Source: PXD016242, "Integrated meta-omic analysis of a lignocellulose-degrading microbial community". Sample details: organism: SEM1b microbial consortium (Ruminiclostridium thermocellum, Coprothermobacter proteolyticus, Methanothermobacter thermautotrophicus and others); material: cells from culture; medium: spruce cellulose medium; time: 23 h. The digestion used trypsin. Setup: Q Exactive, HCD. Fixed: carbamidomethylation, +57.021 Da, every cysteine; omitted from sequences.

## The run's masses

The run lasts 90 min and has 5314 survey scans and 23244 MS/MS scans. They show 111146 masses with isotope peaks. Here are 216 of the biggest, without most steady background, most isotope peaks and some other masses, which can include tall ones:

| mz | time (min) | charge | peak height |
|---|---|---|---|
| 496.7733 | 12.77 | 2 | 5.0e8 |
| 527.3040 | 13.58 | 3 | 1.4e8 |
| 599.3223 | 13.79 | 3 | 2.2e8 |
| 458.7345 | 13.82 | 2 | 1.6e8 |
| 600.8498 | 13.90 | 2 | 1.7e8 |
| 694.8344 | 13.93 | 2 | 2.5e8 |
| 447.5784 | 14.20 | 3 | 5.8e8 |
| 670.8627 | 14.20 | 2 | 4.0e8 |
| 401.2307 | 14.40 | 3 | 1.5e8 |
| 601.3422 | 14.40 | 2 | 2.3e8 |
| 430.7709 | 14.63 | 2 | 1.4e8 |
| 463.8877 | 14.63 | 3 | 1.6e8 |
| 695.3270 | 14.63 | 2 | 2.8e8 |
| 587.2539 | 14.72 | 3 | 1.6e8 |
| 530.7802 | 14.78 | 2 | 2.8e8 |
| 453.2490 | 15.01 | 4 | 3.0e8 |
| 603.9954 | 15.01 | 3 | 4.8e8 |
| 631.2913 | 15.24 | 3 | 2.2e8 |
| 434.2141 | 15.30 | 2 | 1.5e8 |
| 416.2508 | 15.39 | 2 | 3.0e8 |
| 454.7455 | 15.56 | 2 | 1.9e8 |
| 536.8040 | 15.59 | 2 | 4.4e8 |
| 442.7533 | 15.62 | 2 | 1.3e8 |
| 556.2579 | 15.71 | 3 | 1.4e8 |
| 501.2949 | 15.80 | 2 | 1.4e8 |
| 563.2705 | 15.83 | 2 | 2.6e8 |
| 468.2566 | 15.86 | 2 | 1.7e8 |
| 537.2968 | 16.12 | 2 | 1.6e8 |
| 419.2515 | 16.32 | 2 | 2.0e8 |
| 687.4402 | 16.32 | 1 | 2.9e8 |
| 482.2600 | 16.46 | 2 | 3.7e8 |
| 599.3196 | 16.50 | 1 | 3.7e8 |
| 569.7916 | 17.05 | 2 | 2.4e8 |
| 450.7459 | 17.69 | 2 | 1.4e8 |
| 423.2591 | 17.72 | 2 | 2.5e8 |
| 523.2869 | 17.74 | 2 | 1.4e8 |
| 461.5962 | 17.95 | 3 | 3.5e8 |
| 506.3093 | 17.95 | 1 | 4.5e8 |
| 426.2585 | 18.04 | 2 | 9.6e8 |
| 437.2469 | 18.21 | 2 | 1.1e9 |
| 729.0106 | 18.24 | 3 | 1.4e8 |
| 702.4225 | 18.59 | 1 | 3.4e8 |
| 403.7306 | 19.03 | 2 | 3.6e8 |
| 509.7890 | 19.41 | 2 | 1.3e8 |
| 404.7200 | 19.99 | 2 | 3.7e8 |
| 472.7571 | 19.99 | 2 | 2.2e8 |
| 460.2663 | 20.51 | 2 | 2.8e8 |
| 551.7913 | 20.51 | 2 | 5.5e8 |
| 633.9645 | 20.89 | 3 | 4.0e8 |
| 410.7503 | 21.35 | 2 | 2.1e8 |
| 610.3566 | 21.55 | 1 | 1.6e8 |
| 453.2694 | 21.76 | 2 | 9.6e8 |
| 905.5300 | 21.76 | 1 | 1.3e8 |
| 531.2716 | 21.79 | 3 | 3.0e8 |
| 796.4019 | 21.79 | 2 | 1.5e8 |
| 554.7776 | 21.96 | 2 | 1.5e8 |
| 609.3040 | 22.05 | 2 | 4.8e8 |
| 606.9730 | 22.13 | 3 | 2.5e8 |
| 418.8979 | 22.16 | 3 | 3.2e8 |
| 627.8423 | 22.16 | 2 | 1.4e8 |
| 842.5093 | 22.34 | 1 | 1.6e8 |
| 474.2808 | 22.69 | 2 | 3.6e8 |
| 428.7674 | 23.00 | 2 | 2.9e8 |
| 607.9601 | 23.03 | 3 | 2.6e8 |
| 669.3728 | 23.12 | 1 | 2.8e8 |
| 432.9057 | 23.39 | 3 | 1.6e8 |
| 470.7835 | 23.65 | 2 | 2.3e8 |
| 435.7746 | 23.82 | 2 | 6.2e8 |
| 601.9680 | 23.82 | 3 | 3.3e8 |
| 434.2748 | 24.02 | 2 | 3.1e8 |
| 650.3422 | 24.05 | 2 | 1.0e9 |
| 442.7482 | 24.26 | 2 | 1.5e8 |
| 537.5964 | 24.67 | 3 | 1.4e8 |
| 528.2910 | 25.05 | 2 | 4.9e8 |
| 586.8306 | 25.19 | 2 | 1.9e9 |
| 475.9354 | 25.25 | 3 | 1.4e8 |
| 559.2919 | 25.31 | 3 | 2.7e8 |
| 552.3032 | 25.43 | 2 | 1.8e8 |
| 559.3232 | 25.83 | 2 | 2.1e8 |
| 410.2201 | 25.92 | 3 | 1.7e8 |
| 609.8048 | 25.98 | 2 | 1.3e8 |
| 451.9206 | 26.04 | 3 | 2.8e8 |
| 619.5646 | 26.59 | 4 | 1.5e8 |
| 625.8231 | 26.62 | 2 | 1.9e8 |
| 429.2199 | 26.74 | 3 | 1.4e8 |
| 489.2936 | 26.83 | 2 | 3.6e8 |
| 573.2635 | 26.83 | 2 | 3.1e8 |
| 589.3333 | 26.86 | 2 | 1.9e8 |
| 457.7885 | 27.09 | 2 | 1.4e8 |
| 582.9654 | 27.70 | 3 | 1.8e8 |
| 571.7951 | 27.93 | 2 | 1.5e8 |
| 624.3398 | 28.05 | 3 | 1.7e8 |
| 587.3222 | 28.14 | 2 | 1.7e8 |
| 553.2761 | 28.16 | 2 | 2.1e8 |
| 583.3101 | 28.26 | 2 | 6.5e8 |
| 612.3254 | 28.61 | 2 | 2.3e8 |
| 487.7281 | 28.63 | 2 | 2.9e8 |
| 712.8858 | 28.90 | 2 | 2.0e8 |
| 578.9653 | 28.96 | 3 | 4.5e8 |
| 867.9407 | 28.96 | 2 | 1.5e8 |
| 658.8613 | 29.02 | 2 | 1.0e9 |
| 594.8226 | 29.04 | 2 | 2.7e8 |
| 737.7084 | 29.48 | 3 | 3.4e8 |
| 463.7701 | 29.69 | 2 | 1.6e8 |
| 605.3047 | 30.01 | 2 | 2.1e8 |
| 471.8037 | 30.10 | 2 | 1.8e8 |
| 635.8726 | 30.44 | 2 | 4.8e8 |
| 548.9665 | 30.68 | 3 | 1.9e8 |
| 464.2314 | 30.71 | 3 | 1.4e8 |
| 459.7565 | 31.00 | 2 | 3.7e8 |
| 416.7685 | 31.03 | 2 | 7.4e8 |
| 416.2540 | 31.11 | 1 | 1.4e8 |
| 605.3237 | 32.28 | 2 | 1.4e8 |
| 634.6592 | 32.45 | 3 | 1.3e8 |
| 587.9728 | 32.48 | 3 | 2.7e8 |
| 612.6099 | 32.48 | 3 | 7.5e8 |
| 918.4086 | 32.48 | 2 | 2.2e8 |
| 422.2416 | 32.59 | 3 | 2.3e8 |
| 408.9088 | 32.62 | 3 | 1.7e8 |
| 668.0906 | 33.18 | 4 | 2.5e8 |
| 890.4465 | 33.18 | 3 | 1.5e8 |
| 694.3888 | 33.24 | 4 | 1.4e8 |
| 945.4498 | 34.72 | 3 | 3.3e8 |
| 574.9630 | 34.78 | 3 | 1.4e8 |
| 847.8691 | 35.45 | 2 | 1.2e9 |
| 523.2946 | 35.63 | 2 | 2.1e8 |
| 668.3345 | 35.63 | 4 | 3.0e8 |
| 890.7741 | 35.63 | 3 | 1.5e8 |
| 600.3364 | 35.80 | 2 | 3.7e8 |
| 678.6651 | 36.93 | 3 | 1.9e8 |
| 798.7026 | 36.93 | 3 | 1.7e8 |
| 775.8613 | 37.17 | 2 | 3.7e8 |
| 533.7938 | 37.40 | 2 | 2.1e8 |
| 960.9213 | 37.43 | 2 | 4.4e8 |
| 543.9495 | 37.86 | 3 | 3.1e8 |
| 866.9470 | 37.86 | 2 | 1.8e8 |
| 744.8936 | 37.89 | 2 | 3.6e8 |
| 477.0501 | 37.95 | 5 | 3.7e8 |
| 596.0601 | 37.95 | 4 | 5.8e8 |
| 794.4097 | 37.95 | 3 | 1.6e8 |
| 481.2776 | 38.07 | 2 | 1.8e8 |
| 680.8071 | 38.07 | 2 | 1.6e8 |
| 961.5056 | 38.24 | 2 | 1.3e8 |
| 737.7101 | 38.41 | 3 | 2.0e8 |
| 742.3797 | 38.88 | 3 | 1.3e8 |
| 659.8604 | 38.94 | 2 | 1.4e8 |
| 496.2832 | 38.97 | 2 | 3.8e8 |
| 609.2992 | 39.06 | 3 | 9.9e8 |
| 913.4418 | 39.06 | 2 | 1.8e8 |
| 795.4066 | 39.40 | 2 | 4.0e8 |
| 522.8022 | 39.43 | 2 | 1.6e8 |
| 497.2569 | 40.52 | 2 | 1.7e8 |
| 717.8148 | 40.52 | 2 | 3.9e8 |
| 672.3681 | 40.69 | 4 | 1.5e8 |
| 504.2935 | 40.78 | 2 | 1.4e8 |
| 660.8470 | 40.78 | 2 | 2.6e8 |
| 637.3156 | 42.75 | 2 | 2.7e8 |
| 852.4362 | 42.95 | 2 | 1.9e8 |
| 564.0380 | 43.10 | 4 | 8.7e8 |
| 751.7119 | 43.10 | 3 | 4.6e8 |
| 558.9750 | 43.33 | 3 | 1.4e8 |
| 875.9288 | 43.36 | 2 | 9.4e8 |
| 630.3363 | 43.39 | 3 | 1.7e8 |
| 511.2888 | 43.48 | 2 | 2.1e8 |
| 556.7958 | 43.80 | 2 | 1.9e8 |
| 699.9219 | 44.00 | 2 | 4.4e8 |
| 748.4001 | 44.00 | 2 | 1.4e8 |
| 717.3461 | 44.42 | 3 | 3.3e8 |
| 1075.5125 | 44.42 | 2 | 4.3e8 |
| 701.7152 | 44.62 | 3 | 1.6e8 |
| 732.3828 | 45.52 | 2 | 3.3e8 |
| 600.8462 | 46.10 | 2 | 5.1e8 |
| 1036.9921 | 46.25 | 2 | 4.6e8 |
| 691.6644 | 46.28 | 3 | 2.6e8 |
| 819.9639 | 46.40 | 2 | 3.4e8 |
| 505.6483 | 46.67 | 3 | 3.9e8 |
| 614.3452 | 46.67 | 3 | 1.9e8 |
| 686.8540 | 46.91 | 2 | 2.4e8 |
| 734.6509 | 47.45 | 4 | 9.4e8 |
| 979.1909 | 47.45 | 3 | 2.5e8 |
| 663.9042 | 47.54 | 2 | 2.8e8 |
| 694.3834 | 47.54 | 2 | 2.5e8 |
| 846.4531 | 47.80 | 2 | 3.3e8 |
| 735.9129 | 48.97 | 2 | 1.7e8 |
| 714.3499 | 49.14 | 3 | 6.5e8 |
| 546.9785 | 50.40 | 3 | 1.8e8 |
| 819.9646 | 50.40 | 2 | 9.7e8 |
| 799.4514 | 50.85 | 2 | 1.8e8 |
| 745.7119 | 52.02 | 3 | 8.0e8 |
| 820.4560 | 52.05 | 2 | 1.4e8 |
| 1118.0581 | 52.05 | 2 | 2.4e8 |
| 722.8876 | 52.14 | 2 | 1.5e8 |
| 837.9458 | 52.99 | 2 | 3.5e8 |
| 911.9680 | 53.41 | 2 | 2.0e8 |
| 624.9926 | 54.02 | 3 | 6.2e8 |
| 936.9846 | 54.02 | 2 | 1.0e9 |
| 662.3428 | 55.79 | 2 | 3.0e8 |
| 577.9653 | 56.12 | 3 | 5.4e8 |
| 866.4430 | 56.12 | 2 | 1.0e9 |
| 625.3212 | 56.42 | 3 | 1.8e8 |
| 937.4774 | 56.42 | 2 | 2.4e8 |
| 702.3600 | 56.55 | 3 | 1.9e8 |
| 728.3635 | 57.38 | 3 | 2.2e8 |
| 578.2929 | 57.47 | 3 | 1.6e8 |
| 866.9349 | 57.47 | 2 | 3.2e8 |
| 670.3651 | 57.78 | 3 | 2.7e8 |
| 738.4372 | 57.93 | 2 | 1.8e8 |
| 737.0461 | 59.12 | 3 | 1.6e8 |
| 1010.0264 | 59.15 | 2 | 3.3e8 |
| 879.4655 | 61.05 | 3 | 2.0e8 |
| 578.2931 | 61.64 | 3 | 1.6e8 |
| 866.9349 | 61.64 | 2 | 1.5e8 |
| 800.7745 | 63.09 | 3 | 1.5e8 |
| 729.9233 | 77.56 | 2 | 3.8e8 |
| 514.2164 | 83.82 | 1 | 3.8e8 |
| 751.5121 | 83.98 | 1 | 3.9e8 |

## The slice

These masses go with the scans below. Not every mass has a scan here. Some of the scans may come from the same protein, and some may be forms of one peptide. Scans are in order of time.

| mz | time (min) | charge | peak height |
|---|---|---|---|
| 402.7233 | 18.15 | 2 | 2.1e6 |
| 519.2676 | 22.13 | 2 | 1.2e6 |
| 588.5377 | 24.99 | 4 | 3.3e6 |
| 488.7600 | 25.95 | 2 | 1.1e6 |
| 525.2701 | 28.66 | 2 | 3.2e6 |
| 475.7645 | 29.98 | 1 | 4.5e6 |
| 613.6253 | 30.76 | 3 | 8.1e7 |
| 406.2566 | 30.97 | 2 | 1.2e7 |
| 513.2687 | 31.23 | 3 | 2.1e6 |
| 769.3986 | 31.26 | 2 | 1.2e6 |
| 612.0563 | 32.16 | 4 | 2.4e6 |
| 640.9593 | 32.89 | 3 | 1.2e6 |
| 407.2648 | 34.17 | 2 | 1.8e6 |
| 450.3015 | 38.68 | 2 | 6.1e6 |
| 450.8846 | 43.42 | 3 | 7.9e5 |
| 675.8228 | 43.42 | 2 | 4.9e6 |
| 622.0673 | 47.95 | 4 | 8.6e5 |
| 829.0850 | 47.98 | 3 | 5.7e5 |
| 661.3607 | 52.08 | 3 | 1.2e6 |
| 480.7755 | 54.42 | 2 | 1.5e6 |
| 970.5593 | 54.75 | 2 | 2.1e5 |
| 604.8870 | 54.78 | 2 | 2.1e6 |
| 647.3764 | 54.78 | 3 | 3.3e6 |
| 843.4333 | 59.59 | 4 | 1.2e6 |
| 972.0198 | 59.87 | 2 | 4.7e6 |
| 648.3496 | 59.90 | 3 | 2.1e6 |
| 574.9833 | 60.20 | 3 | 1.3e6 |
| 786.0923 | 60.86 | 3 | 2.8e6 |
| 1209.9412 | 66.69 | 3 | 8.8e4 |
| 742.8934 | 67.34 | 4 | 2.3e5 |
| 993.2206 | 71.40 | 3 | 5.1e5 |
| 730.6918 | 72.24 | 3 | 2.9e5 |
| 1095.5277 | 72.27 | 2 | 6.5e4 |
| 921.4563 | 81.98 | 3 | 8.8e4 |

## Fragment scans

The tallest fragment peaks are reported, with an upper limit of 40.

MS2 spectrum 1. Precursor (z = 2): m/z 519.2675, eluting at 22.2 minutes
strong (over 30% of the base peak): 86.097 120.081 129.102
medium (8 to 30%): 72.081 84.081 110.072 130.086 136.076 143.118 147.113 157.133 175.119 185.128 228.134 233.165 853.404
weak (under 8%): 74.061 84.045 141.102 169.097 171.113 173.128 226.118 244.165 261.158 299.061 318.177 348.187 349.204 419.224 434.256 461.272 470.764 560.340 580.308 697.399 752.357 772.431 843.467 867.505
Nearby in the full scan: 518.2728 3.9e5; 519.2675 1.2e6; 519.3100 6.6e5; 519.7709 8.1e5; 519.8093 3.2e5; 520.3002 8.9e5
Proposed sequence: ALTGDYIER
Estimated confidence: 98%
Source protein: A-type ATP synthase subunit A (atpA, O27036, Methanothermobacter thermautotrophicus)
Ions assigned: 175.119 y1 +R, 580.308 y4 +YIE, 752.357 y6 +GD, 853.404 y7 +T, 185.128 b2 +AL, 157.133 a2, 74.061 imm. T, 84.045 imm. E-H2O, 86.097 imm. L/I, 136.076 imm. Y

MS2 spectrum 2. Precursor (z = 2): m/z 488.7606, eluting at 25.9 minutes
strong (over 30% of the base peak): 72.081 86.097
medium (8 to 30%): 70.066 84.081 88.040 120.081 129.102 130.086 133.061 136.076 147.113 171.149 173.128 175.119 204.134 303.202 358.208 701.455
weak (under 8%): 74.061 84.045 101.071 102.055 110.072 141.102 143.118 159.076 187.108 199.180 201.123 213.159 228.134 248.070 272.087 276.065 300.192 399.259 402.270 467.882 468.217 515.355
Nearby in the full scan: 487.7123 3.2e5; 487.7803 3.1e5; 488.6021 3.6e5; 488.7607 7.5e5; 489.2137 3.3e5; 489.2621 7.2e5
Proposed sequence: DCSVLVVGK
Estimated confidence: 95%
Source protein: Glycine reductase (SAMN05660923_01177, A0A1H2W627, Tepidimicrobium xylanilyticum)
Ions assigned: 147.113 y1 +K, 204.134 y2 +G, 303.202 y3 +V, 402.270 y4 +V, 515.355 y5 +L, 701.455 y7 +SV, 276.065 b2 +DC, 129.102 y1-H2O, 130.086 y1-NH3, 187.108 y2-NH3, 88.040 a1, 248.070 a2, 213.159 internal VL, 300.192 internal SVL, 399.259 internal SVLV, 72.081 imm. V, 84.081 imm. K-NH3, 86.097 imm. L/I

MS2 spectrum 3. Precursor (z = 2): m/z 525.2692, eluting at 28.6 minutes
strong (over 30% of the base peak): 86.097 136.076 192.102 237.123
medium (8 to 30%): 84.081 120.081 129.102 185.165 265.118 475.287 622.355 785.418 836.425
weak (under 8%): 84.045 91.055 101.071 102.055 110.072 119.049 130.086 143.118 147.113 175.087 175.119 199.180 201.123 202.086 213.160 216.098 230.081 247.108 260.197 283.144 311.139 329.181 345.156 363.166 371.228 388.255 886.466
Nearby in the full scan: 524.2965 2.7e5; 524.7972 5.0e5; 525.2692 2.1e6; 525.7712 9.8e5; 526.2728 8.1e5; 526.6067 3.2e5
Proposed sequence: YTYFSQLK
Estimated confidence: 99%
Source protein: Glycine reductase (SAMN05660923_01177, A0A1H2W627, Tepidimicrobium xylanilyticum)
Ions assigned: 147.113 y1 +K, 260.197 y2 +L, 388.255 y3 +Q, 475.287 y4 +S, 622.355 y5 +F, 785.418 y6 +Y, 886.466 y7 +T, 265.118 b2 +YT, 129.102 y1-H2O, 130.086 y1-NH3, 371.228 y3-NH3, 247.108 b2-H2O, 237.123 a2, 216.098 internal SQ, 283.144 internal YF-CO, 311.139 internal YF, 329.181 internal SQL, 345.156 internal FSQ-H2O, 363.166 internal FSQ, 84.045 imm. Q-NH3, 84.081 imm. K-NH3, 86.097 imm. L/I, 101.071 imm. Q, 120.081 imm. F, 136.076 imm. Y

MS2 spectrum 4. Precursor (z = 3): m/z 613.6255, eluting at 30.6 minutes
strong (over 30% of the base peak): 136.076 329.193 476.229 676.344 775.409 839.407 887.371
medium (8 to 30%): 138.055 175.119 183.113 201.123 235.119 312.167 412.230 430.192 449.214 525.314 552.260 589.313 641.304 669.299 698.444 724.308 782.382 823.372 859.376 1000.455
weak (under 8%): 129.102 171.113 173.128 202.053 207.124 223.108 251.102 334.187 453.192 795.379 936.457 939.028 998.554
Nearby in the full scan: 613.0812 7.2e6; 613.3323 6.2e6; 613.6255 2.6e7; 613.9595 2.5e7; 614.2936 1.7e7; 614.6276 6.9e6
Proposed sequence: GDRLFM[+15.9949]YTDGIVELR plus a potassium ion in place of a proton (+37.956 Da), site not determined
Estimated confidence: 30%
Source protein: PAS/PAC sensor protein (Cthe_2166, A3DHD9, Acetivibrio thermocellus), if the peptide is right
Ions assigned: 175.119 y1 +R, 334.187 y5++, 839.407 y7 +DG, 552.260 y9++ +YT, 589.313 b5, 1000.455 b8 +M[+15.9949]YT, 936.457 b8-CH4SO, 136.076 imm. Y

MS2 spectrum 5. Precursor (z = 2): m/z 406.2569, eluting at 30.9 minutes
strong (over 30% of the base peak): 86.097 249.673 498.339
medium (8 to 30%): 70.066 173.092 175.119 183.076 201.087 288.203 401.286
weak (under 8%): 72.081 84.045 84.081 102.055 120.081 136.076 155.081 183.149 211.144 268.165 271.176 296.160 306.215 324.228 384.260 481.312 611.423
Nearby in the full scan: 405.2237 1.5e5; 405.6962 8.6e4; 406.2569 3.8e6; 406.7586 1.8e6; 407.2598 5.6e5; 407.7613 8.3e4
Proposed sequence: EALPLIR
Estimated confidence: 70%
Alternatives: EALPIIR (prob. 30%)
Source protein: Phenylacetate-coenzyme A ligase (paaK, L7VIC2, Thermoclostridium stercorarium)
Ions assigned (top candidate): 175.119 y1 +R, 288.203 y2 +I, 401.286 y3 +L, 498.339 y4 +P, 249.673 y4++, 611.423 y5 +L, 306.215 y5++, 201.087 b2 +EA, 271.176 y2-NH3, 384.260 y3-NH3, 481.312 y4-NH3, 183.076 b2-H2O, 296.160 b3-H2O, 102.055 a1, 173.092 a2, 183.149 internal LP-CO, 211.144 internal LP, 324.228 internal LPL, 70.066 imm. P, 84.045 imm. E-H2O, 86.097 imm. L/I

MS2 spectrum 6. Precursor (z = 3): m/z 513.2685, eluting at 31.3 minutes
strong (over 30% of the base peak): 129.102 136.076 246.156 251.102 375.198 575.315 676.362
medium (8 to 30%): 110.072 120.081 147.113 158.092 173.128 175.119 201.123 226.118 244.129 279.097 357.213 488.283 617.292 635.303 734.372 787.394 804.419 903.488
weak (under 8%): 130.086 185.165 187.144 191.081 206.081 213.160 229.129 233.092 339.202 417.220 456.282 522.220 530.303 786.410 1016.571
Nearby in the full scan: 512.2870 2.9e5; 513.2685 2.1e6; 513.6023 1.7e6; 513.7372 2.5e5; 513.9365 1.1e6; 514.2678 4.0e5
Proposed sequence: DYDKLVQTSLEAR
Estimated confidence: 99%
Source protein: CO-methylating acetyl-CoA synthase (TEPIRE1_0613, F4LVQ2, Tepidanaerobacter acetatoxydans)
Ions assigned: 175.119 y1 +R, 246.156 y2 +A, 375.198 y3 +E, 488.283 y4 +L, 575.315 y5 +S, 676.362 y6 +T, 804.419 y7 +Q, 903.488 y8 +V, 1016.571 y9 +L, 279.097 b2 +DY, 522.220 b4 +DK, 635.303 b5 +L, 734.372 b6 +V, 158.092 y1-NH3, 229.129 y2-NH3, 786.410 y7-H2O, 787.394 y7-NH3, 617.292 b5-H2O, 251.102 a2, 173.128 internal SL-CO, 185.165 internal LV-CO, 201.123 internal SL, 213.160 internal LV, 244.129 internal DK, 357.213 internal DKL, 456.282 internal DKLV, 136.076 imm. Y

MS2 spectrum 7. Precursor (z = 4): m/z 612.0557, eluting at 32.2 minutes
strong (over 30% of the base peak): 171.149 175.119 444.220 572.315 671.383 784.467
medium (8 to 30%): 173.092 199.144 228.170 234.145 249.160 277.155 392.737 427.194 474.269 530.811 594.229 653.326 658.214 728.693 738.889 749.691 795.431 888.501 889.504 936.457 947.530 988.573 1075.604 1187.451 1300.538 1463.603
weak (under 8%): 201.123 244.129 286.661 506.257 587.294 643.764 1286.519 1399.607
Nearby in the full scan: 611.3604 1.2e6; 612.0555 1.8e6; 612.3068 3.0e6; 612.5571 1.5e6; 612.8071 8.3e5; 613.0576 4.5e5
Proposed sequence: not identified

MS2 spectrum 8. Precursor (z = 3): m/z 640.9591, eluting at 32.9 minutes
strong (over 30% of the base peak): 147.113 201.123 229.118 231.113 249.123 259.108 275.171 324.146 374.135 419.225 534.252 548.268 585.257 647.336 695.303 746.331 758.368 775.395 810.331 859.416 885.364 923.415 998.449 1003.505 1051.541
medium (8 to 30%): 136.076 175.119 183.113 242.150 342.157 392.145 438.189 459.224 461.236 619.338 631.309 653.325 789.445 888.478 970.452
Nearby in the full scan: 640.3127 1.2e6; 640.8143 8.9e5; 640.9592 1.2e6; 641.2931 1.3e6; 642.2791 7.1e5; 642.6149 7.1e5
Proposed sequence: HWGGFQDGLIDM[+15.9949]SGEGAK
Estimated confidence: 99%
Source protein: Glycine reductase (SAMN05660923_01177, A0A1H2W627, Tepidimicrobium xylanilyticum)
Ions assigned: 147.113 y1 +K, 275.171 y3 +GA, 461.236 y5 +GE, 548.268 y6 +S, 695.303 y7 +M[+15.9949], 810.331 y8 +D, 923.415 y9 +I, 324.146 b2 +HW, 438.189 b4 +GG, 585.257 b5 +F, 885.364 b8 +QDG, 998.449 b9 +L, 201.123 y2-NH3, 631.309 y7-CH4SO, 746.331 y8-CH4SO, 859.416 y9-CH4SO, 970.452 a9

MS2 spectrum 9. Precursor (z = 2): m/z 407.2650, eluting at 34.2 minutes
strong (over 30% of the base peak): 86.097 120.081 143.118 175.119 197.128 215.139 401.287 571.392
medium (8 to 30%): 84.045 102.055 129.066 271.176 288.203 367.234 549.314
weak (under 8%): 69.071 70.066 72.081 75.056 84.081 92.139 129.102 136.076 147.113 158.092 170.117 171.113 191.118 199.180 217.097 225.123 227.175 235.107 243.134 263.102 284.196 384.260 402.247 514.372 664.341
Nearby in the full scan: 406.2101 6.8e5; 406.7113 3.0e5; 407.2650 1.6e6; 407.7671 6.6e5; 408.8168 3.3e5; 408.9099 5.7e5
Proposed sequence: EIGIILR
Estimated confidence: 90%
Source protein: Polynucleotide adenylyltransferase/metal dependent phosphohydrolase (Cthe_1389, A3DF92, Acetivibrio thermocellus)
Ions assigned: 175.119 y1 +R, 288.203 y2 +L, 401.287 y3 +I, 514.372 y4 +I, 571.392 y5 +G, 243.134 b2 +EI, 158.092 y1-NH3, 271.176 y2-NH3, 384.260 y3-NH3, 225.123 b2-H2O, 102.055 a1, 215.139 a2, 143.118 internal IG-CO, 171.113 internal IG, 199.180 internal II-CO, 227.175 internal II, 284.196 internal IGI, 84.045 imm. E-H2O, 86.097 imm. L/I

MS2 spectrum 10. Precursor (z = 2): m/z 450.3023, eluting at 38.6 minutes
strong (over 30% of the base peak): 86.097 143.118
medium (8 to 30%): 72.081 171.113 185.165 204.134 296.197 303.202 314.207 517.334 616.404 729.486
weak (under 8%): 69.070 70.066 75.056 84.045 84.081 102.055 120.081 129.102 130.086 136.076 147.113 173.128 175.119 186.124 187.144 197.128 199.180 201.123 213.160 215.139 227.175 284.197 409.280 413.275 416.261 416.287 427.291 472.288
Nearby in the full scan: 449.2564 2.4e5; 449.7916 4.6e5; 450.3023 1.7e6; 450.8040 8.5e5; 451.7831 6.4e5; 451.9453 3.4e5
Proposed sequence: GILVTLVGK
Estimated confidence: 99%
Source protein: CO-methylating acetyl-CoA synthase (TEPIRE1_0613, F4LVQ2, Tepidanaerobacter acetatoxydans)
Ions assigned: 147.113 y1 +K, 204.134 y2 +G, 303.202 y3 +V, 416.287 y4 +L, 517.334 y5 +T, 616.404 y6 +V, 729.486 y7 +L, 171.113 b2 +GI, 284.197 b3 +L, 129.102 y1-H2O, 130.086 y1-NH3, 186.124 y2-H2O, 413.275 y8-NH3++, 143.118 a2, 173.128 internal VT-CO, 185.165 internal LV-CO, 187.144 internal TL-CO, 197.128 internal TL-H2O, 199.180 internal IL-CO, 201.123 internal VT, 213.160 internal LV, 215.139 internal TL, 227.175 internal IL, 296.197 internal LVT-H2O, 314.207 internal LVT, 427.291 internal ILVT, 72.081 imm. V, 84.081 imm. K-NH3, 86.097 imm. L/I

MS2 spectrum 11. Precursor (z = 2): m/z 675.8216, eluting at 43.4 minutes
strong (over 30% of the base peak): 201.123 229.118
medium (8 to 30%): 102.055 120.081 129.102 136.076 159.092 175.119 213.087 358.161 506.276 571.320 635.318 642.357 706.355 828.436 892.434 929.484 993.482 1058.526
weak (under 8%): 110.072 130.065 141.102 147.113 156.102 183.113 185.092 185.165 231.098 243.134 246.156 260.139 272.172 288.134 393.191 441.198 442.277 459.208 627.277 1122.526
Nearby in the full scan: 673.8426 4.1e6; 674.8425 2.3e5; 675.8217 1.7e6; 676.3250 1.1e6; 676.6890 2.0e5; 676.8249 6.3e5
Proposed sequence: DIETWAEIM[+15.9949]AR
Estimated confidence: 99%
Source protein: Phenylacetate-coenzyme A ligase (paaK, L7VIC2, Thermoclostridium stercorarium)
Ions assigned: 175.119 y1 +R, 246.156 y2 +A, 393.191 y3 +M[+15.9949], 506.276 y4 +I, 635.318 y5 +E, 706.355 y6 +A, 892.434 y7 +W, 993.482 y8 +T, 1122.526 y9 +E, 229.118 b2 +DI, 358.161 b3 +E, 459.208 b4 +T, 442.277 y4-CH4SO, 571.320 y5-CH4SO, 642.357 y6-CH4SO, 828.436 y7-CH4SO, 929.484 y8-CH4SO, 1058.526 y9-CH4SO, 441.198 b4-H2O, 627.277 b5-H2O, 201.123 a2, 213.087 internal ET-H2O, 231.098 internal ET, 243.134 internal IE, 260.139 internal TW-CO, 288.134 internal TW, 102.055 imm. E, 159.092 imm. W

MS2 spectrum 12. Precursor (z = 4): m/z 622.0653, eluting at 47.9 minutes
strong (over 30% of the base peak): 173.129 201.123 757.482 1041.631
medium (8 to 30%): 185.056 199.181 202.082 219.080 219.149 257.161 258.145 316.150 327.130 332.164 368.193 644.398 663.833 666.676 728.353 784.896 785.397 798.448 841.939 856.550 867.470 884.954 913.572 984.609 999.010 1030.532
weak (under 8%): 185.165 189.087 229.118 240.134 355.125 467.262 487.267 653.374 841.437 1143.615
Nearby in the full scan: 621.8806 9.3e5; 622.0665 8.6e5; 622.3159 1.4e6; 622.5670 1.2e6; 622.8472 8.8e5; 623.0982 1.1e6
Proposed sequence: SNSTVDISLLEHCIREELNQK
Estimated confidence: 90%
Source protein: Glutamine--tRNA ligase (glnS, A3DDX2, Acetivibrio thermocellus)
Ions assigned: 663.833 y10++, 728.353 y11++ +E, 784.896 y12++ +L, 841.437 y13++ +L, 884.954 y14++ +S, 999.010 y16++ +DI, 202.082 b2 +SN, 1030.532 b10, 257.161 y2-H2O, 258.145 y2-NH3, 185.056 b2-NH3, 316.150 internal TVD, 785.397 y12++ 13C, 841.939 y13++ 13C

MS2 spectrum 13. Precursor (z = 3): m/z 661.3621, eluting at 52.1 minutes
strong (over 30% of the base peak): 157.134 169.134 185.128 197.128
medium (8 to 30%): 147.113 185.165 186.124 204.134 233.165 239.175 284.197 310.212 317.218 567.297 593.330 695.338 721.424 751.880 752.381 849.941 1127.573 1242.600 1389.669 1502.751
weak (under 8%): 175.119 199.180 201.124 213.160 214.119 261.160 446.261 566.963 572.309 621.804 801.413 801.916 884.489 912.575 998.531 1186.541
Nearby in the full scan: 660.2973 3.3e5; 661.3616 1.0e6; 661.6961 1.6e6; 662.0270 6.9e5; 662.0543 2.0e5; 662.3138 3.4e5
Proposed sequence: LAVPVIFDENYKFELGK
Estimated confidence: 99%
Source protein: Transketolase central region (Cthe_2705, A3DIX5, Acetivibrio thermocellus)
Ions assigned: 147.113 y1 +K, 204.134 y2 +G, 317.218 y3 +L, 446.261 y4 +E, 593.330 y5 +F, 721.424 y6 +K, 884.489 y7 +Y, 998.531 y8 +N, 1127.573 y9 +E, 1242.600 y10 +D, 621.804 y10++, 1389.669 y11 +F, 695.338 y11++, 1502.751 y12 +I, 751.880 y12++, 801.413 y13++ +V, 849.941 y14++ +P, 566.963 y14+++, 185.128 b2 +LA, 284.197 b3 +V, 186.124 y2-H2O, 157.134 a2, 169.134 internal VP-CO, 185.165 internal VI-CO, 197.128 internal VP, 213.160 internal VI, 233.165 internal IF-CO, 261.160 internal IF, 310.212 internal PVI, 572.309 internal PVIFD, 567.297 y14+++ 13C, 752.381 y12++ 13C, 801.916 y13++ 13C

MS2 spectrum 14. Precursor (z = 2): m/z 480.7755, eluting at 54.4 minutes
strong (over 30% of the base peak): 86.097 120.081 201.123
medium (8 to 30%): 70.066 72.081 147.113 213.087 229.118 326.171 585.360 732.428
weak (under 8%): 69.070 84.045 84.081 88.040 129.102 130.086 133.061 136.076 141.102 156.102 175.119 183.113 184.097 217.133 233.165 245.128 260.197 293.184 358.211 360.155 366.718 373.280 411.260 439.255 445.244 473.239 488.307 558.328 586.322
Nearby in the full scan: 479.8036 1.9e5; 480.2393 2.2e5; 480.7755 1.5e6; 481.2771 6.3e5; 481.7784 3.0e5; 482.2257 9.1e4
Proposed sequence: DIFPDLLK
Estimated confidence: 99%
Source protein: Polynucleotide adenylyltransferase/metal dependent phosphohydrolase (Cthe_1389, A3DF92, Acetivibrio thermocellus)
Ions assigned: 147.113 y1 +K, 260.197 y2 +L, 373.280 y3 +L, 488.307 y4 +D, 585.360 y5 +P, 293.184 y5++, 732.428 y6 +F, 366.718 y6++, 229.118 b2 +DI, 473.239 b4 +FP, 129.102 y1-H2O, 130.086 y1-NH3, 88.040 a1, 201.123 a2, 445.244 a4, 213.087 internal PD, 217.133 internal FP-CO, 245.128 internal FP, 326.171 internal PDL, 358.211 internal IFP, 360.155 internal FPD, 439.255 internal PDLL, 70.066 imm. P, 84.081 imm. K-NH3, 86.097 imm. L/I, 120.081 imm. F

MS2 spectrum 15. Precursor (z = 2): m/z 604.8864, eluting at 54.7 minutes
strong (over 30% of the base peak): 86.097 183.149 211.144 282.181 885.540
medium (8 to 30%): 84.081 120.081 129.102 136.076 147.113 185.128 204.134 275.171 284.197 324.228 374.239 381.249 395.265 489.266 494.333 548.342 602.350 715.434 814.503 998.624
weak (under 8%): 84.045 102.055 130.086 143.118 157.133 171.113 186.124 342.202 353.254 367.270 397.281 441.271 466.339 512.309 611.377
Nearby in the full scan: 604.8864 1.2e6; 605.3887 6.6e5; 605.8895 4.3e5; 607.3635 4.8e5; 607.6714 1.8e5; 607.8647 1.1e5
Proposed sequence: LPLAIIVDVAGK
Estimated confidence: 98%
Source protein: CO-methylating acetyl-CoA synthase (TEPIRE1_0613, F4LVQ2, Tepidanaerobacter acetatoxydans)
Ions assigned: 147.113 y1 +K, 204.134 y2 +G, 275.171 y3 +A, 374.239 y4 +V, 489.266 y5 +D, 814.503 y8 +IIV, 885.540 y9 +A, 998.624 y10 +L, 548.342 y11++ +P, 211.144 b2 +LP, 324.228 b3 +L, 395.265 b4 +A, 129.102 y1-H2O, 130.086 y1-NH3, 186.124 y2-H2O, 183.149 a2, 367.270 a4, 143.118 internal VA-CO, 157.133 internal LA-CO, 171.113 internal VA, 185.128 internal LA, 282.181 internal PLA, 397.281 internal AIIV, 441.271 internal IIVD, 84.081 imm. K-NH3, 86.097 imm. L/I

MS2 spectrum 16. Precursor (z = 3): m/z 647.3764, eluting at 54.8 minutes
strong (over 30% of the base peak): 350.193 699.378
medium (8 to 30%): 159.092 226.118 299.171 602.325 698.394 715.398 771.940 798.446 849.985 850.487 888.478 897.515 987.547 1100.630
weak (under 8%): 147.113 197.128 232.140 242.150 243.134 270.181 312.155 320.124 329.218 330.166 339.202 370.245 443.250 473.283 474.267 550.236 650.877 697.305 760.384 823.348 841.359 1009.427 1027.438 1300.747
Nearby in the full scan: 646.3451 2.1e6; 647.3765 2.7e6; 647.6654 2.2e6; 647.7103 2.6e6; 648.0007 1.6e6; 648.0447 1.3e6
Proposed sequence: GAIGVIESLIVKEQNLEK
Estimated confidence: 99%
Source protein: CO-methylating acetyl-CoA synthase (TEPIRE1_0613, F4LVQ2, Tepidanaerobacter acetatoxydans)
Ions assigned: 147.113 y1 +K, 760.384 y6, 888.478 y7 +K, 987.547 y8 +V, 1100.630 y9 +I, 1300.747 y11 +SL, 650.877 y11++, 715.398 y12++ +E, 771.940 y13++ +I, 849.985 y15++ +GV, 242.150 b3 +GAI, 299.171 b4 +G, 270.181 internal IGV, 312.155 internal IES-H2O, 330.166 internal IES, 443.250 internal IESL, 850.487 y15++ 13C

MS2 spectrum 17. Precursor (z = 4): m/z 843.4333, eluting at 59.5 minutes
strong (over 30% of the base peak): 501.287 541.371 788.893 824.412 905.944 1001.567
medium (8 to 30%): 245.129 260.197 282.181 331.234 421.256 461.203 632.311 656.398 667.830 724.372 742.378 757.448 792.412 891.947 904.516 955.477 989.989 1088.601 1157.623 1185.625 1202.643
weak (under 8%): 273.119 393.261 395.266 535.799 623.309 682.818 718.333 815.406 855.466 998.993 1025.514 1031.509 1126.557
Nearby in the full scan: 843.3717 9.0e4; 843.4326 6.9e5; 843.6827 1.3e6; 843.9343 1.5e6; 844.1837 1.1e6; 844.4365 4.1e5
Proposed sequence: LVAHTGM[+15.9949]DALTHAIEAYVSTANSPFTDPLAIK
Estimated confidence: 99%
Source protein: Alcohol dehydrogenase, class IV (SAMN05660923_02423, A0A1H3C944, Tepidimicrobium xylanilyticum)
Ions assigned: 260.197 y2 +IK, 331.234 y3 +A, 541.371 y5 +PL, 656.398 y6 +D, 757.448 y7 +T, 904.516 y8 +F, 1001.567 y9 +P, 501.287 y9++, 1088.601 y10 +S, 1202.643 y11 +N, 421.256 b4, 1025.514 b10, 1126.557 b11 +T, 632.311 b12++ +H, 667.830 b13++ +A, 724.372 b14++ +I, 788.893 b15++ +E, 824.412 b16++ +A, 905.944 b17++ +Y, 955.477 b18++ +V, 998.993 b19++ +S, 535.799 y10-H2O++, 1185.625 y11-NH3, 623.309 b12-H2O++, 815.406 b16-H2O++, 989.989 b19-H2O++, 393.261 a4, 245.129 internal PF, 273.119 internal ANS, 282.181 internal PLA, 395.266 internal PLAI, 461.203 internal PFTD

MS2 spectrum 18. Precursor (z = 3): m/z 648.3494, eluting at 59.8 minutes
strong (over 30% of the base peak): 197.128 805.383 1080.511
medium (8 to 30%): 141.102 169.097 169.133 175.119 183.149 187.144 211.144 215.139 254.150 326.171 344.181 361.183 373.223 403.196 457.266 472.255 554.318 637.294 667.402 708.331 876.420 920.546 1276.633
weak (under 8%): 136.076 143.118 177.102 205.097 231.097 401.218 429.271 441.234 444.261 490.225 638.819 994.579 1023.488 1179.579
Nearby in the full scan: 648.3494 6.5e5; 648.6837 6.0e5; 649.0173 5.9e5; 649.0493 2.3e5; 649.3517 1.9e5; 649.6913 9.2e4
Proposed sequence: ITEIPIPVGFAPAFEGER
Estimated confidence: 99%
Source protein: CO-methylating acetyl-CoA synthase (TEPIRE1_0613, F4LVQ2, Tepidanaerobacter acetatoxydans)
Ions assigned: 175.119 y1 +R, 361.183 y3 +GE, 490.225 y4 +E, 637.294 y5 +F, 708.331 y6 +A, 805.383 y7 +P, 403.196 y7++, 876.420 y8 +A, 1023.488 y9 +F, 1080.511 y10 +G, 1179.579 y11 +V, 1276.633 y12 +P, 638.819 y12++, 215.139 b2 +IT, 344.181 b3 +E, 457.266 b4 +I, 554.318 b5 +P, 667.402 b6 +I, 920.546 b9 +PVG, 197.128 b2-H2O, 326.171 b3-H2O, 187.144 a2, 429.271 a4, 141.102 internal AP-CO, 169.097 internal AP, 177.102 internal GF-CO, 183.149 internal IP-CO, 205.097 internal GF, 211.144 internal IP, 231.097 internal TE, 254.150 internal PVG, 401.218 internal PVGF, 441.234 internal TEIP, 472.255 internal PVGFA

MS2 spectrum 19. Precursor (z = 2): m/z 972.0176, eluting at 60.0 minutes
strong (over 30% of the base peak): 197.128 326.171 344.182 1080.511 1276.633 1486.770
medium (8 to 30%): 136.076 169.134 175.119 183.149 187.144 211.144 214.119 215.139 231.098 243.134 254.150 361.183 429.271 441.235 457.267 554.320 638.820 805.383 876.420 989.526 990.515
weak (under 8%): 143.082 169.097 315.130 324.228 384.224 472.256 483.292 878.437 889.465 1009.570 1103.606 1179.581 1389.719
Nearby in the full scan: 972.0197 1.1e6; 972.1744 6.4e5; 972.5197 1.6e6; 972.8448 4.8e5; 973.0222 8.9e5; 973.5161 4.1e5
The same neutral mass as scan 18, at another charge and at about the same time. Recurring here: scan 18's y1, y3, y7, y8, y10, y11, y12 and y12++.
Proposed sequence: ITEIPIPVGFAPAFEGER
Estimated confidence: 99%
Source protein: CO-methylating acetyl-CoA synthase (TEPIRE1_0613, F4LVQ2, Tepidanaerobacter acetatoxydans)
Ions assigned: 175.119 y1 +R, 361.183 y3 +GE, 805.383 y7, 876.420 y8 +A, 1080.511 y10 +GF, 1179.581 y11 +V, 1276.633 y12 +P, 638.820 y12++, 1389.719 y13 +I, 1486.770 y14 +P, 215.139 b2 +IT, 344.182 b3 +E, 457.267 b4 +I, 554.320 b5 +P, 197.128 b2-H2O, 326.171 b3-H2O, 187.144 a2, 429.271 a4, 169.097 internal AP, 183.149 internal IP-CO, 211.144 internal IP, 231.098 internal TE, 243.134 internal EI, 254.150 internal PVG, 324.228 internal IPI, 441.235 internal TEIP, 472.256 internal PVGFA

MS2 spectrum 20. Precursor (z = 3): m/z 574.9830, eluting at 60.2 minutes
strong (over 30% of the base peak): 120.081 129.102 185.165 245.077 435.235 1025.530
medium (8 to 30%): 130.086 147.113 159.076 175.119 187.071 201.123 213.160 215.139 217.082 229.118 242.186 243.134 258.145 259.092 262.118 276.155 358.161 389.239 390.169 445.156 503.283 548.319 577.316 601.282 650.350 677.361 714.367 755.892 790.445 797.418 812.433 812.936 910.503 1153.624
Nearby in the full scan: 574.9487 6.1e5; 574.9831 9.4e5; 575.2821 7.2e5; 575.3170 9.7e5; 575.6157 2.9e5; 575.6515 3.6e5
Proposed sequence: VLDEIKDIFFNLEK
Estimated confidence: 99%
Source protein: Polynucleotide adenylyltransferase/metal dependent phosphohydrolase (Cthe_1389, A3DF92, Acetivibrio thermocellus)
Ions assigned: 147.113 y1 +K, 276.155 y2 +E, 389.239 y3 +L, 503.283 y4 +N, 650.350 y5 +F, 797.418 y6 +F, 910.503 y7 +I, 1025.530 y8 +D, 1153.624 y9 +K, 577.316 y9++, 755.892 y12++ +DEI, 812.433 y13++ +L, 213.160 b2 +VL, 129.102 y1-H2O, 130.086 y1-NH3, 258.145 y2-H2O, 185.165 a2, 201.123 internal LD-CO, 215.139 internal EI-CO, 217.082 internal DE-CO, 229.118 internal LD, 242.186 internal IK, 243.134 internal EI, 245.077 internal DE, 262.118 internal FN, 358.161 internal LDE, 120.081 imm. F, 812.936 y13++ 13C

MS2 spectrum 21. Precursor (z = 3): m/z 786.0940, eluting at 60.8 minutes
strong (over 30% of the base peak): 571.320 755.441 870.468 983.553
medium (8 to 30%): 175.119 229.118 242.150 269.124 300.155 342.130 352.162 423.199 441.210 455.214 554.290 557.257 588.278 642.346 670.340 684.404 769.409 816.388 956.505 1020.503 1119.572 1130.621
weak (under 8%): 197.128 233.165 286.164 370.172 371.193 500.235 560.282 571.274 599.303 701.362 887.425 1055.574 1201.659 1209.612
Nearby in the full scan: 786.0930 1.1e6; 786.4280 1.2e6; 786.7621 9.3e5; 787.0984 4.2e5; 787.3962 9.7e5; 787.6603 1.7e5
Proposed sequence: none found

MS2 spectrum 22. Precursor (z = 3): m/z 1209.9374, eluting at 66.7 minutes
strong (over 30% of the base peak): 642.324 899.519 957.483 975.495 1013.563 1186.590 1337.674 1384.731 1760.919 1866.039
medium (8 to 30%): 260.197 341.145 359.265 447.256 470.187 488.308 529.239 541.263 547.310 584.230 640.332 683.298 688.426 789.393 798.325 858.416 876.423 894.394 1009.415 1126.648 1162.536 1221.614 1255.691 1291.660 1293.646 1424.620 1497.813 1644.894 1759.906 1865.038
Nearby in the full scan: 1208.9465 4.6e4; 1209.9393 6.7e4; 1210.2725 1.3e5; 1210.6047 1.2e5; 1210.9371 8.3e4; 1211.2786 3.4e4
Proposed sequence: LYDHLFSVPNPGADENVDFIEQ[+0.9840]LNPNSLEVLK
Estimated confidence: 99%
Source protein: Glutamine--tRNA ligase (glnS, A3DDX2, Acetivibrio thermocellus)
Ions assigned: 260.197 y2 +LK, 359.265 y3 +V, 488.308 y4 +E, 688.426 y6 +SL, 899.519 y8 +PN, 1013.563 y9 +N, 1126.648 y10 +L, 1255.691 y11 +Q[+0.9840], 1384.731 y12 +E, 1497.813 y13 +I, 1644.894 y14 +F, 1759.906 y15 +D, 1221.614 y22++, 529.239 b4, 642.324 b5 +L, 789.393 b6 +F, 876.423 b7 +S, 975.495 b8 +V, 1186.590 b10 +PN, 858.416 b7-H2O, 957.483 b8-H2O, 341.145 internal PGAD, 470.187 internal PGADE, 541.263 internal PNSLE, 584.230 internal PGADEN, 640.332 internal PNSLEV, 1760.919 y15 13C

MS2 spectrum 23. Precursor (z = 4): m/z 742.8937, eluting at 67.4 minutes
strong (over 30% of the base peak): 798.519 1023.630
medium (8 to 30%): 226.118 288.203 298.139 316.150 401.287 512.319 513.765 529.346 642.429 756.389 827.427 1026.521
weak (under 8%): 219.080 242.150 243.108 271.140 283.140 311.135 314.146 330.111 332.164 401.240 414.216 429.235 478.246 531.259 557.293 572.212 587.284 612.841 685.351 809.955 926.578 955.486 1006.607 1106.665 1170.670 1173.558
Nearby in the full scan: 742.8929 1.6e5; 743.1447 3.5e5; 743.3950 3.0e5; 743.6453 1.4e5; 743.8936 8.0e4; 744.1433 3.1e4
Proposed sequence: no peptide assigned

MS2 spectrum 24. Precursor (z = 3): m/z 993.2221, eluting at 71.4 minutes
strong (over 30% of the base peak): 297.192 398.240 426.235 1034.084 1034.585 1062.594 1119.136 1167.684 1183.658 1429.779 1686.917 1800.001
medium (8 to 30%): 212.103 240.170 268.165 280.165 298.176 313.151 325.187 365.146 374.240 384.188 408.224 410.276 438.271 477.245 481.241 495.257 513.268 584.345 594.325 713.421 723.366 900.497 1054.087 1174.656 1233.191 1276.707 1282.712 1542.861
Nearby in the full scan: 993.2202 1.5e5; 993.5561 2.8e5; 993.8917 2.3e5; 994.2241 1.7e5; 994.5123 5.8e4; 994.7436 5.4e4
Proposed sequence: TGGPLSVELGPGILGSIFDGIQRPLENIK
Estimated confidence: 99%
Source protein: A-type ATP synthase subunit A (atpA, O27036, Methanothermobacter thermautotrophicus)
Ions assigned: 374.240 y3 +NIK, 713.421 y6 +PLE, 1167.684 y10, 584.345 y10++, 1282.712 y11 +D, 1429.779 y12 +F, 1542.861 y13 +I, 1686.917 y15 +GS, 1800.001 y16 +L, 900.497 y16++, 1034.084 y19++ +PGI, 1062.594 y20++ +G, 1119.136 y21++ +L, 1183.658 y22++ +E, 1233.191 y23++ +V, 1276.707 y24++ +S, 313.151 b4, 426.235 b5 +L, 513.268 b6 +S, 1054.087 y20-NH3++, 1174.656 y22-H2O++, 408.224 b5-H2O, 495.257 b6-H2O, 594.325 b7-H2O, 723.366 b8-H2O, 398.240 a5, 212.103 internal GGP, 268.165 internal GPL, 280.165 internal PLS-H2O, 298.176 internal PLS, 325.187 internal GGPL, 438.271 internal PGILG, 1034.585 y19++ 13C

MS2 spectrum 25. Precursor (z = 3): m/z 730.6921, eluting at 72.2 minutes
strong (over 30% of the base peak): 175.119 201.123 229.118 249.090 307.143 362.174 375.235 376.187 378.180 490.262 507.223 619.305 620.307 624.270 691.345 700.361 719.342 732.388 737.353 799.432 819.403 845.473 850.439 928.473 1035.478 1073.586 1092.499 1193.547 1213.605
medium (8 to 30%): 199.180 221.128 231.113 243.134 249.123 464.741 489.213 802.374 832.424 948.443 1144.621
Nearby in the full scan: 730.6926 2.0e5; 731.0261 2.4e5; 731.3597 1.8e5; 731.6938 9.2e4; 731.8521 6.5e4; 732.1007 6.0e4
Proposed sequence: M[+15.9949]TLFDIIFTGSEQALEACK
Estimated confidence: 99%
Source protein: CO-methylating acetyl-CoA synthase (TEPIRE1_0613, F4LVQ2, Tepidanaerobacter acetatoxydans)
Ions assigned: 307.143 y2 +CK, 378.180 y3 +A, 507.223 y4 +E, 620.307 y5 +L, 691.345 y6 +A, 819.403 y7 +Q, 948.443 y8 +E, 1035.478 y9 +S, 1092.499 y10 +G, 1193.547 y11 +T, 249.090 b2 +M[+15.9949]T, 362.174 b3 +L, 624.270 b5 +FD, 737.353 b6 +I, 850.439 b7 +I, 489.213 y4-H2O, 802.374 y7-NH3, 719.342 b6-H2O, 832.424 b7-H2O, 201.123 internal DI-CO, 221.128 internal FT-CO, 229.118 internal DI, 231.113 internal FT-H2O, 243.134 internal LE, 249.123 internal FT, 376.187 internal LFD

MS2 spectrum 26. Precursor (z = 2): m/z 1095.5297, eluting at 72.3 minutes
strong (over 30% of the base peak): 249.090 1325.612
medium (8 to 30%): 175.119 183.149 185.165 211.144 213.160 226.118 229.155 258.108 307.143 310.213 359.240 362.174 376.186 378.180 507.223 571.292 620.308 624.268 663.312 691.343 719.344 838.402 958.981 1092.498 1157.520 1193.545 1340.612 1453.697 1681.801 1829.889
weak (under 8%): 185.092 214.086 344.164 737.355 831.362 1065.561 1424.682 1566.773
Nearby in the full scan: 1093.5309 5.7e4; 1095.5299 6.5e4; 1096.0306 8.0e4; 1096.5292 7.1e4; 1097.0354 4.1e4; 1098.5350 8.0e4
Same neutral mass as scan 25, in a different charge state and at about the same time. The peaks in common include that scan's b6, y2, y3, y4, y5, y6, y10 and y11.
Proposed sequence: M[+15.9949]TLFDIIFTGSEQALEACK
Estimated confidence: 99%
Source protein: CO-methylating acetyl-CoA synthase (TEPIRE1_0613, F4LVQ2, Tepidanaerobacter acetatoxydans)
Ions assigned: 307.143 y2 +CK, 378.180 y3 +A, 507.223 y4 +E, 620.308 y5 +L, 691.343 y6 +A, 1092.498 y10, 1193.545 y11 +T, 1340.612 y12 +F, 1453.697 y13 +I, 1566.773 y14 +I, 1681.801 y15 +D, 249.090 b2 +M[+15.9949]T, 362.174 b3 +L, 624.268 b5 +FD, 737.355 b6 +I, 185.092 b2-CH4SO, 344.164 b3-H2O, 719.344 b6-H2O, 258.108 internal EQ, 376.186 internal LFD

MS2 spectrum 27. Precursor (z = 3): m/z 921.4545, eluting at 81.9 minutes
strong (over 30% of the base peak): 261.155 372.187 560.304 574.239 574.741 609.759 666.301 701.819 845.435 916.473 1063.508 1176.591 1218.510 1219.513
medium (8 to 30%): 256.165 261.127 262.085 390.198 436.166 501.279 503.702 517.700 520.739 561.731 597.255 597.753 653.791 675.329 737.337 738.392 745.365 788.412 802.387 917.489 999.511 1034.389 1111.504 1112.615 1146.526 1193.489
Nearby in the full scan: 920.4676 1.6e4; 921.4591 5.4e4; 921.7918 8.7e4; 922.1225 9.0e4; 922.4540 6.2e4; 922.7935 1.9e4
Proposed sequence: not identified

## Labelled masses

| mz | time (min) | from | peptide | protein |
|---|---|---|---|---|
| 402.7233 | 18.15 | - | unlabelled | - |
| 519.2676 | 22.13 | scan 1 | ALTGDYIER | atpA |
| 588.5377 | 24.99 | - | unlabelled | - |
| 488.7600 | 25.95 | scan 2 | DCSVLVVGK | Glycine reductase (A0A1H2W627) |
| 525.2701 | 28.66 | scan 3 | YTYFSQLK | Glycine reductase (A0A1H2W627) |
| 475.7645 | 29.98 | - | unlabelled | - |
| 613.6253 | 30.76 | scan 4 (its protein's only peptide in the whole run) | GDRLFM[+15.9949]YTDGIVELR, carrying a potassium ion in place of a proton (+37.956 Da) at an undetermined site (only a guess) | PAS/PAC sensor protein (A3DHD9), if the peptide is right (rests on one peptide) |
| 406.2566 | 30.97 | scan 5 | EALPLIR (I or L uncertain) | paaK |
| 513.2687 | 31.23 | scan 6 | DYDKLVQTSLEAR | CO-methylating acetyl-CoA synthase (F4LVQ2) |
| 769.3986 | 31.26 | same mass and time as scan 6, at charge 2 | DYDKLVQTSLEAR | CO-methylating acetyl-CoA synthase (F4LVQ2) |
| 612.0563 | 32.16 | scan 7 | unlabelled | - |
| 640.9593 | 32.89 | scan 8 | HWGGFQDGLIDM[+15.9949]SGEGAK | Glycine reductase (A0A1H2W627) |
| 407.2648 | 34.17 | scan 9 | EIGIILR | Polynucleotide adenylyltransferase/metal dependent phosphohydrolase (A3DF92) |
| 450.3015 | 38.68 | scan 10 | GILVTLVGK | CO-methylating acetyl-CoA synthase (F4LVQ2) |
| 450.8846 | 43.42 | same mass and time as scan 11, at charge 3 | DIETWAEIM[+15.9949]AR | paaK |
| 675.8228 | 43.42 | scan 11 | DIETWAEIM[+15.9949]AR | paaK |
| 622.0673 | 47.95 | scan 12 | SNSTVDISLLEHCIREELNQK | glnS |
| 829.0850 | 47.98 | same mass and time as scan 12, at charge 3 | SNSTVDISLLEHCIREELNQK | glnS |
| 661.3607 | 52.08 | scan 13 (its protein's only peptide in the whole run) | LAVPVIFDENYKFELGK | Transketolase central region (A3DIX5) (rests on one peptide) |
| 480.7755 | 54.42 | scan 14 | DIFPDLLK | Polynucleotide adenylyltransferase/metal dependent phosphohydrolase (A3DF92) |
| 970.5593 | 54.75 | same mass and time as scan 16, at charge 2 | GAIGVIESLIVKEQNLEK | CO-methylating acetyl-CoA synthase (F4LVQ2) |
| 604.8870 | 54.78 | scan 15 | LPLAIIVDVAGK | CO-methylating acetyl-CoA synthase (F4LVQ2) |
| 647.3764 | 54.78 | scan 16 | GAIGVIESLIVKEQNLEK | CO-methylating acetyl-CoA synthase (F4LVQ2) |
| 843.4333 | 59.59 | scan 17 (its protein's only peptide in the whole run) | LVAHTGM[+15.9949]DALTHAIEAYVSTANSPFTDPLAIK | Alcohol dehydrogenase, class IV (A0A1H3C944) (rests on one peptide) |
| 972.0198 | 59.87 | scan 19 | ITEIPIPVGFAPAFEGER | CO-methylating acetyl-CoA synthase (F4LVQ2) |
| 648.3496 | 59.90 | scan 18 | ITEIPIPVGFAPAFEGER | CO-methylating acetyl-CoA synthase (F4LVQ2) |
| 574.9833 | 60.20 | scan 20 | VLDEIKDIFFNLEK | Polynucleotide adenylyltransferase/metal dependent phosphohydrolase (A3DF92) |
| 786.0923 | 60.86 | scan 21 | unlabelled | - |
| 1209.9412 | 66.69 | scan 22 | LYDHLFSVPNPGADENVDFIEQ[+0.9840]LNPNSLEVLK | glnS |
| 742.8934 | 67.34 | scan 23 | unlabelled | - |
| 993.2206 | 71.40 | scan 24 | TGGPLSVELGPGILGSIFDGIQRPLENIK | atpA |
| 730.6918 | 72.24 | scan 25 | M[+15.9949]TLFDIIFTGSEQALEACK | CO-methylating acetyl-CoA synthase (F4LVQ2) |
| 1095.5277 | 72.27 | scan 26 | M[+15.9949]TLFDIIFTGSEQALEACK | CO-methylating acetyl-CoA synthase (F4LVQ2) |
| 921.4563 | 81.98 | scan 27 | unlabelled | - |

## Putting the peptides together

- Scans 1 and 24: 2 peptides of A-type ATP synthase subunit A (atpA, O27036, Methanothermobacter thermautotrophicus). These scans cover residues 68-105 of its 584 residues.
- Scans 2, 3 and 8: 3 peptides of Glycine reductase (SAMN05660923_01177, A0A1H2W627, Tepidimicrobium xylanilyticum). These scans cover residues 98-132 of its 441 residues.
- Scans 5 and 11: 2 peptides of Phenylacetate-coenzyme A ligase (paaK, L7VIC2, Thermoclostridium stercorarium). These scans cover residues 107-117 and 292-298 of its 435 residues.
- Scans 6, 10, 15, 16, 18, 19, 25 and 26: 6 peptides of CO-methylating acetyl-CoA synthase (TEPIRE1_0613, F4LVQ2, Tepidanaerobacter acetatoxydans). These scans cover residues 1-19, 63-80, 159-167, 274-286, 292-309 and 360-371 of its 707 residues.
- Scans 9, 14 and 20: 3 peptides of Polynucleotide adenylyltransferase/metal dependent phosphohydrolase (Cthe_1389, A3DF92, Acetivibrio thermocellus). These scans cover residues 337-344, 364-377 and 404-410 of its 442 residues.
- Scans 12 and 22: 2 peptides of Glutamine--tRNA ligase (glnS, A3DDX2, Acetivibrio thermocellus). These scans cover residues 334-354 and 489-520 of its 580 residues.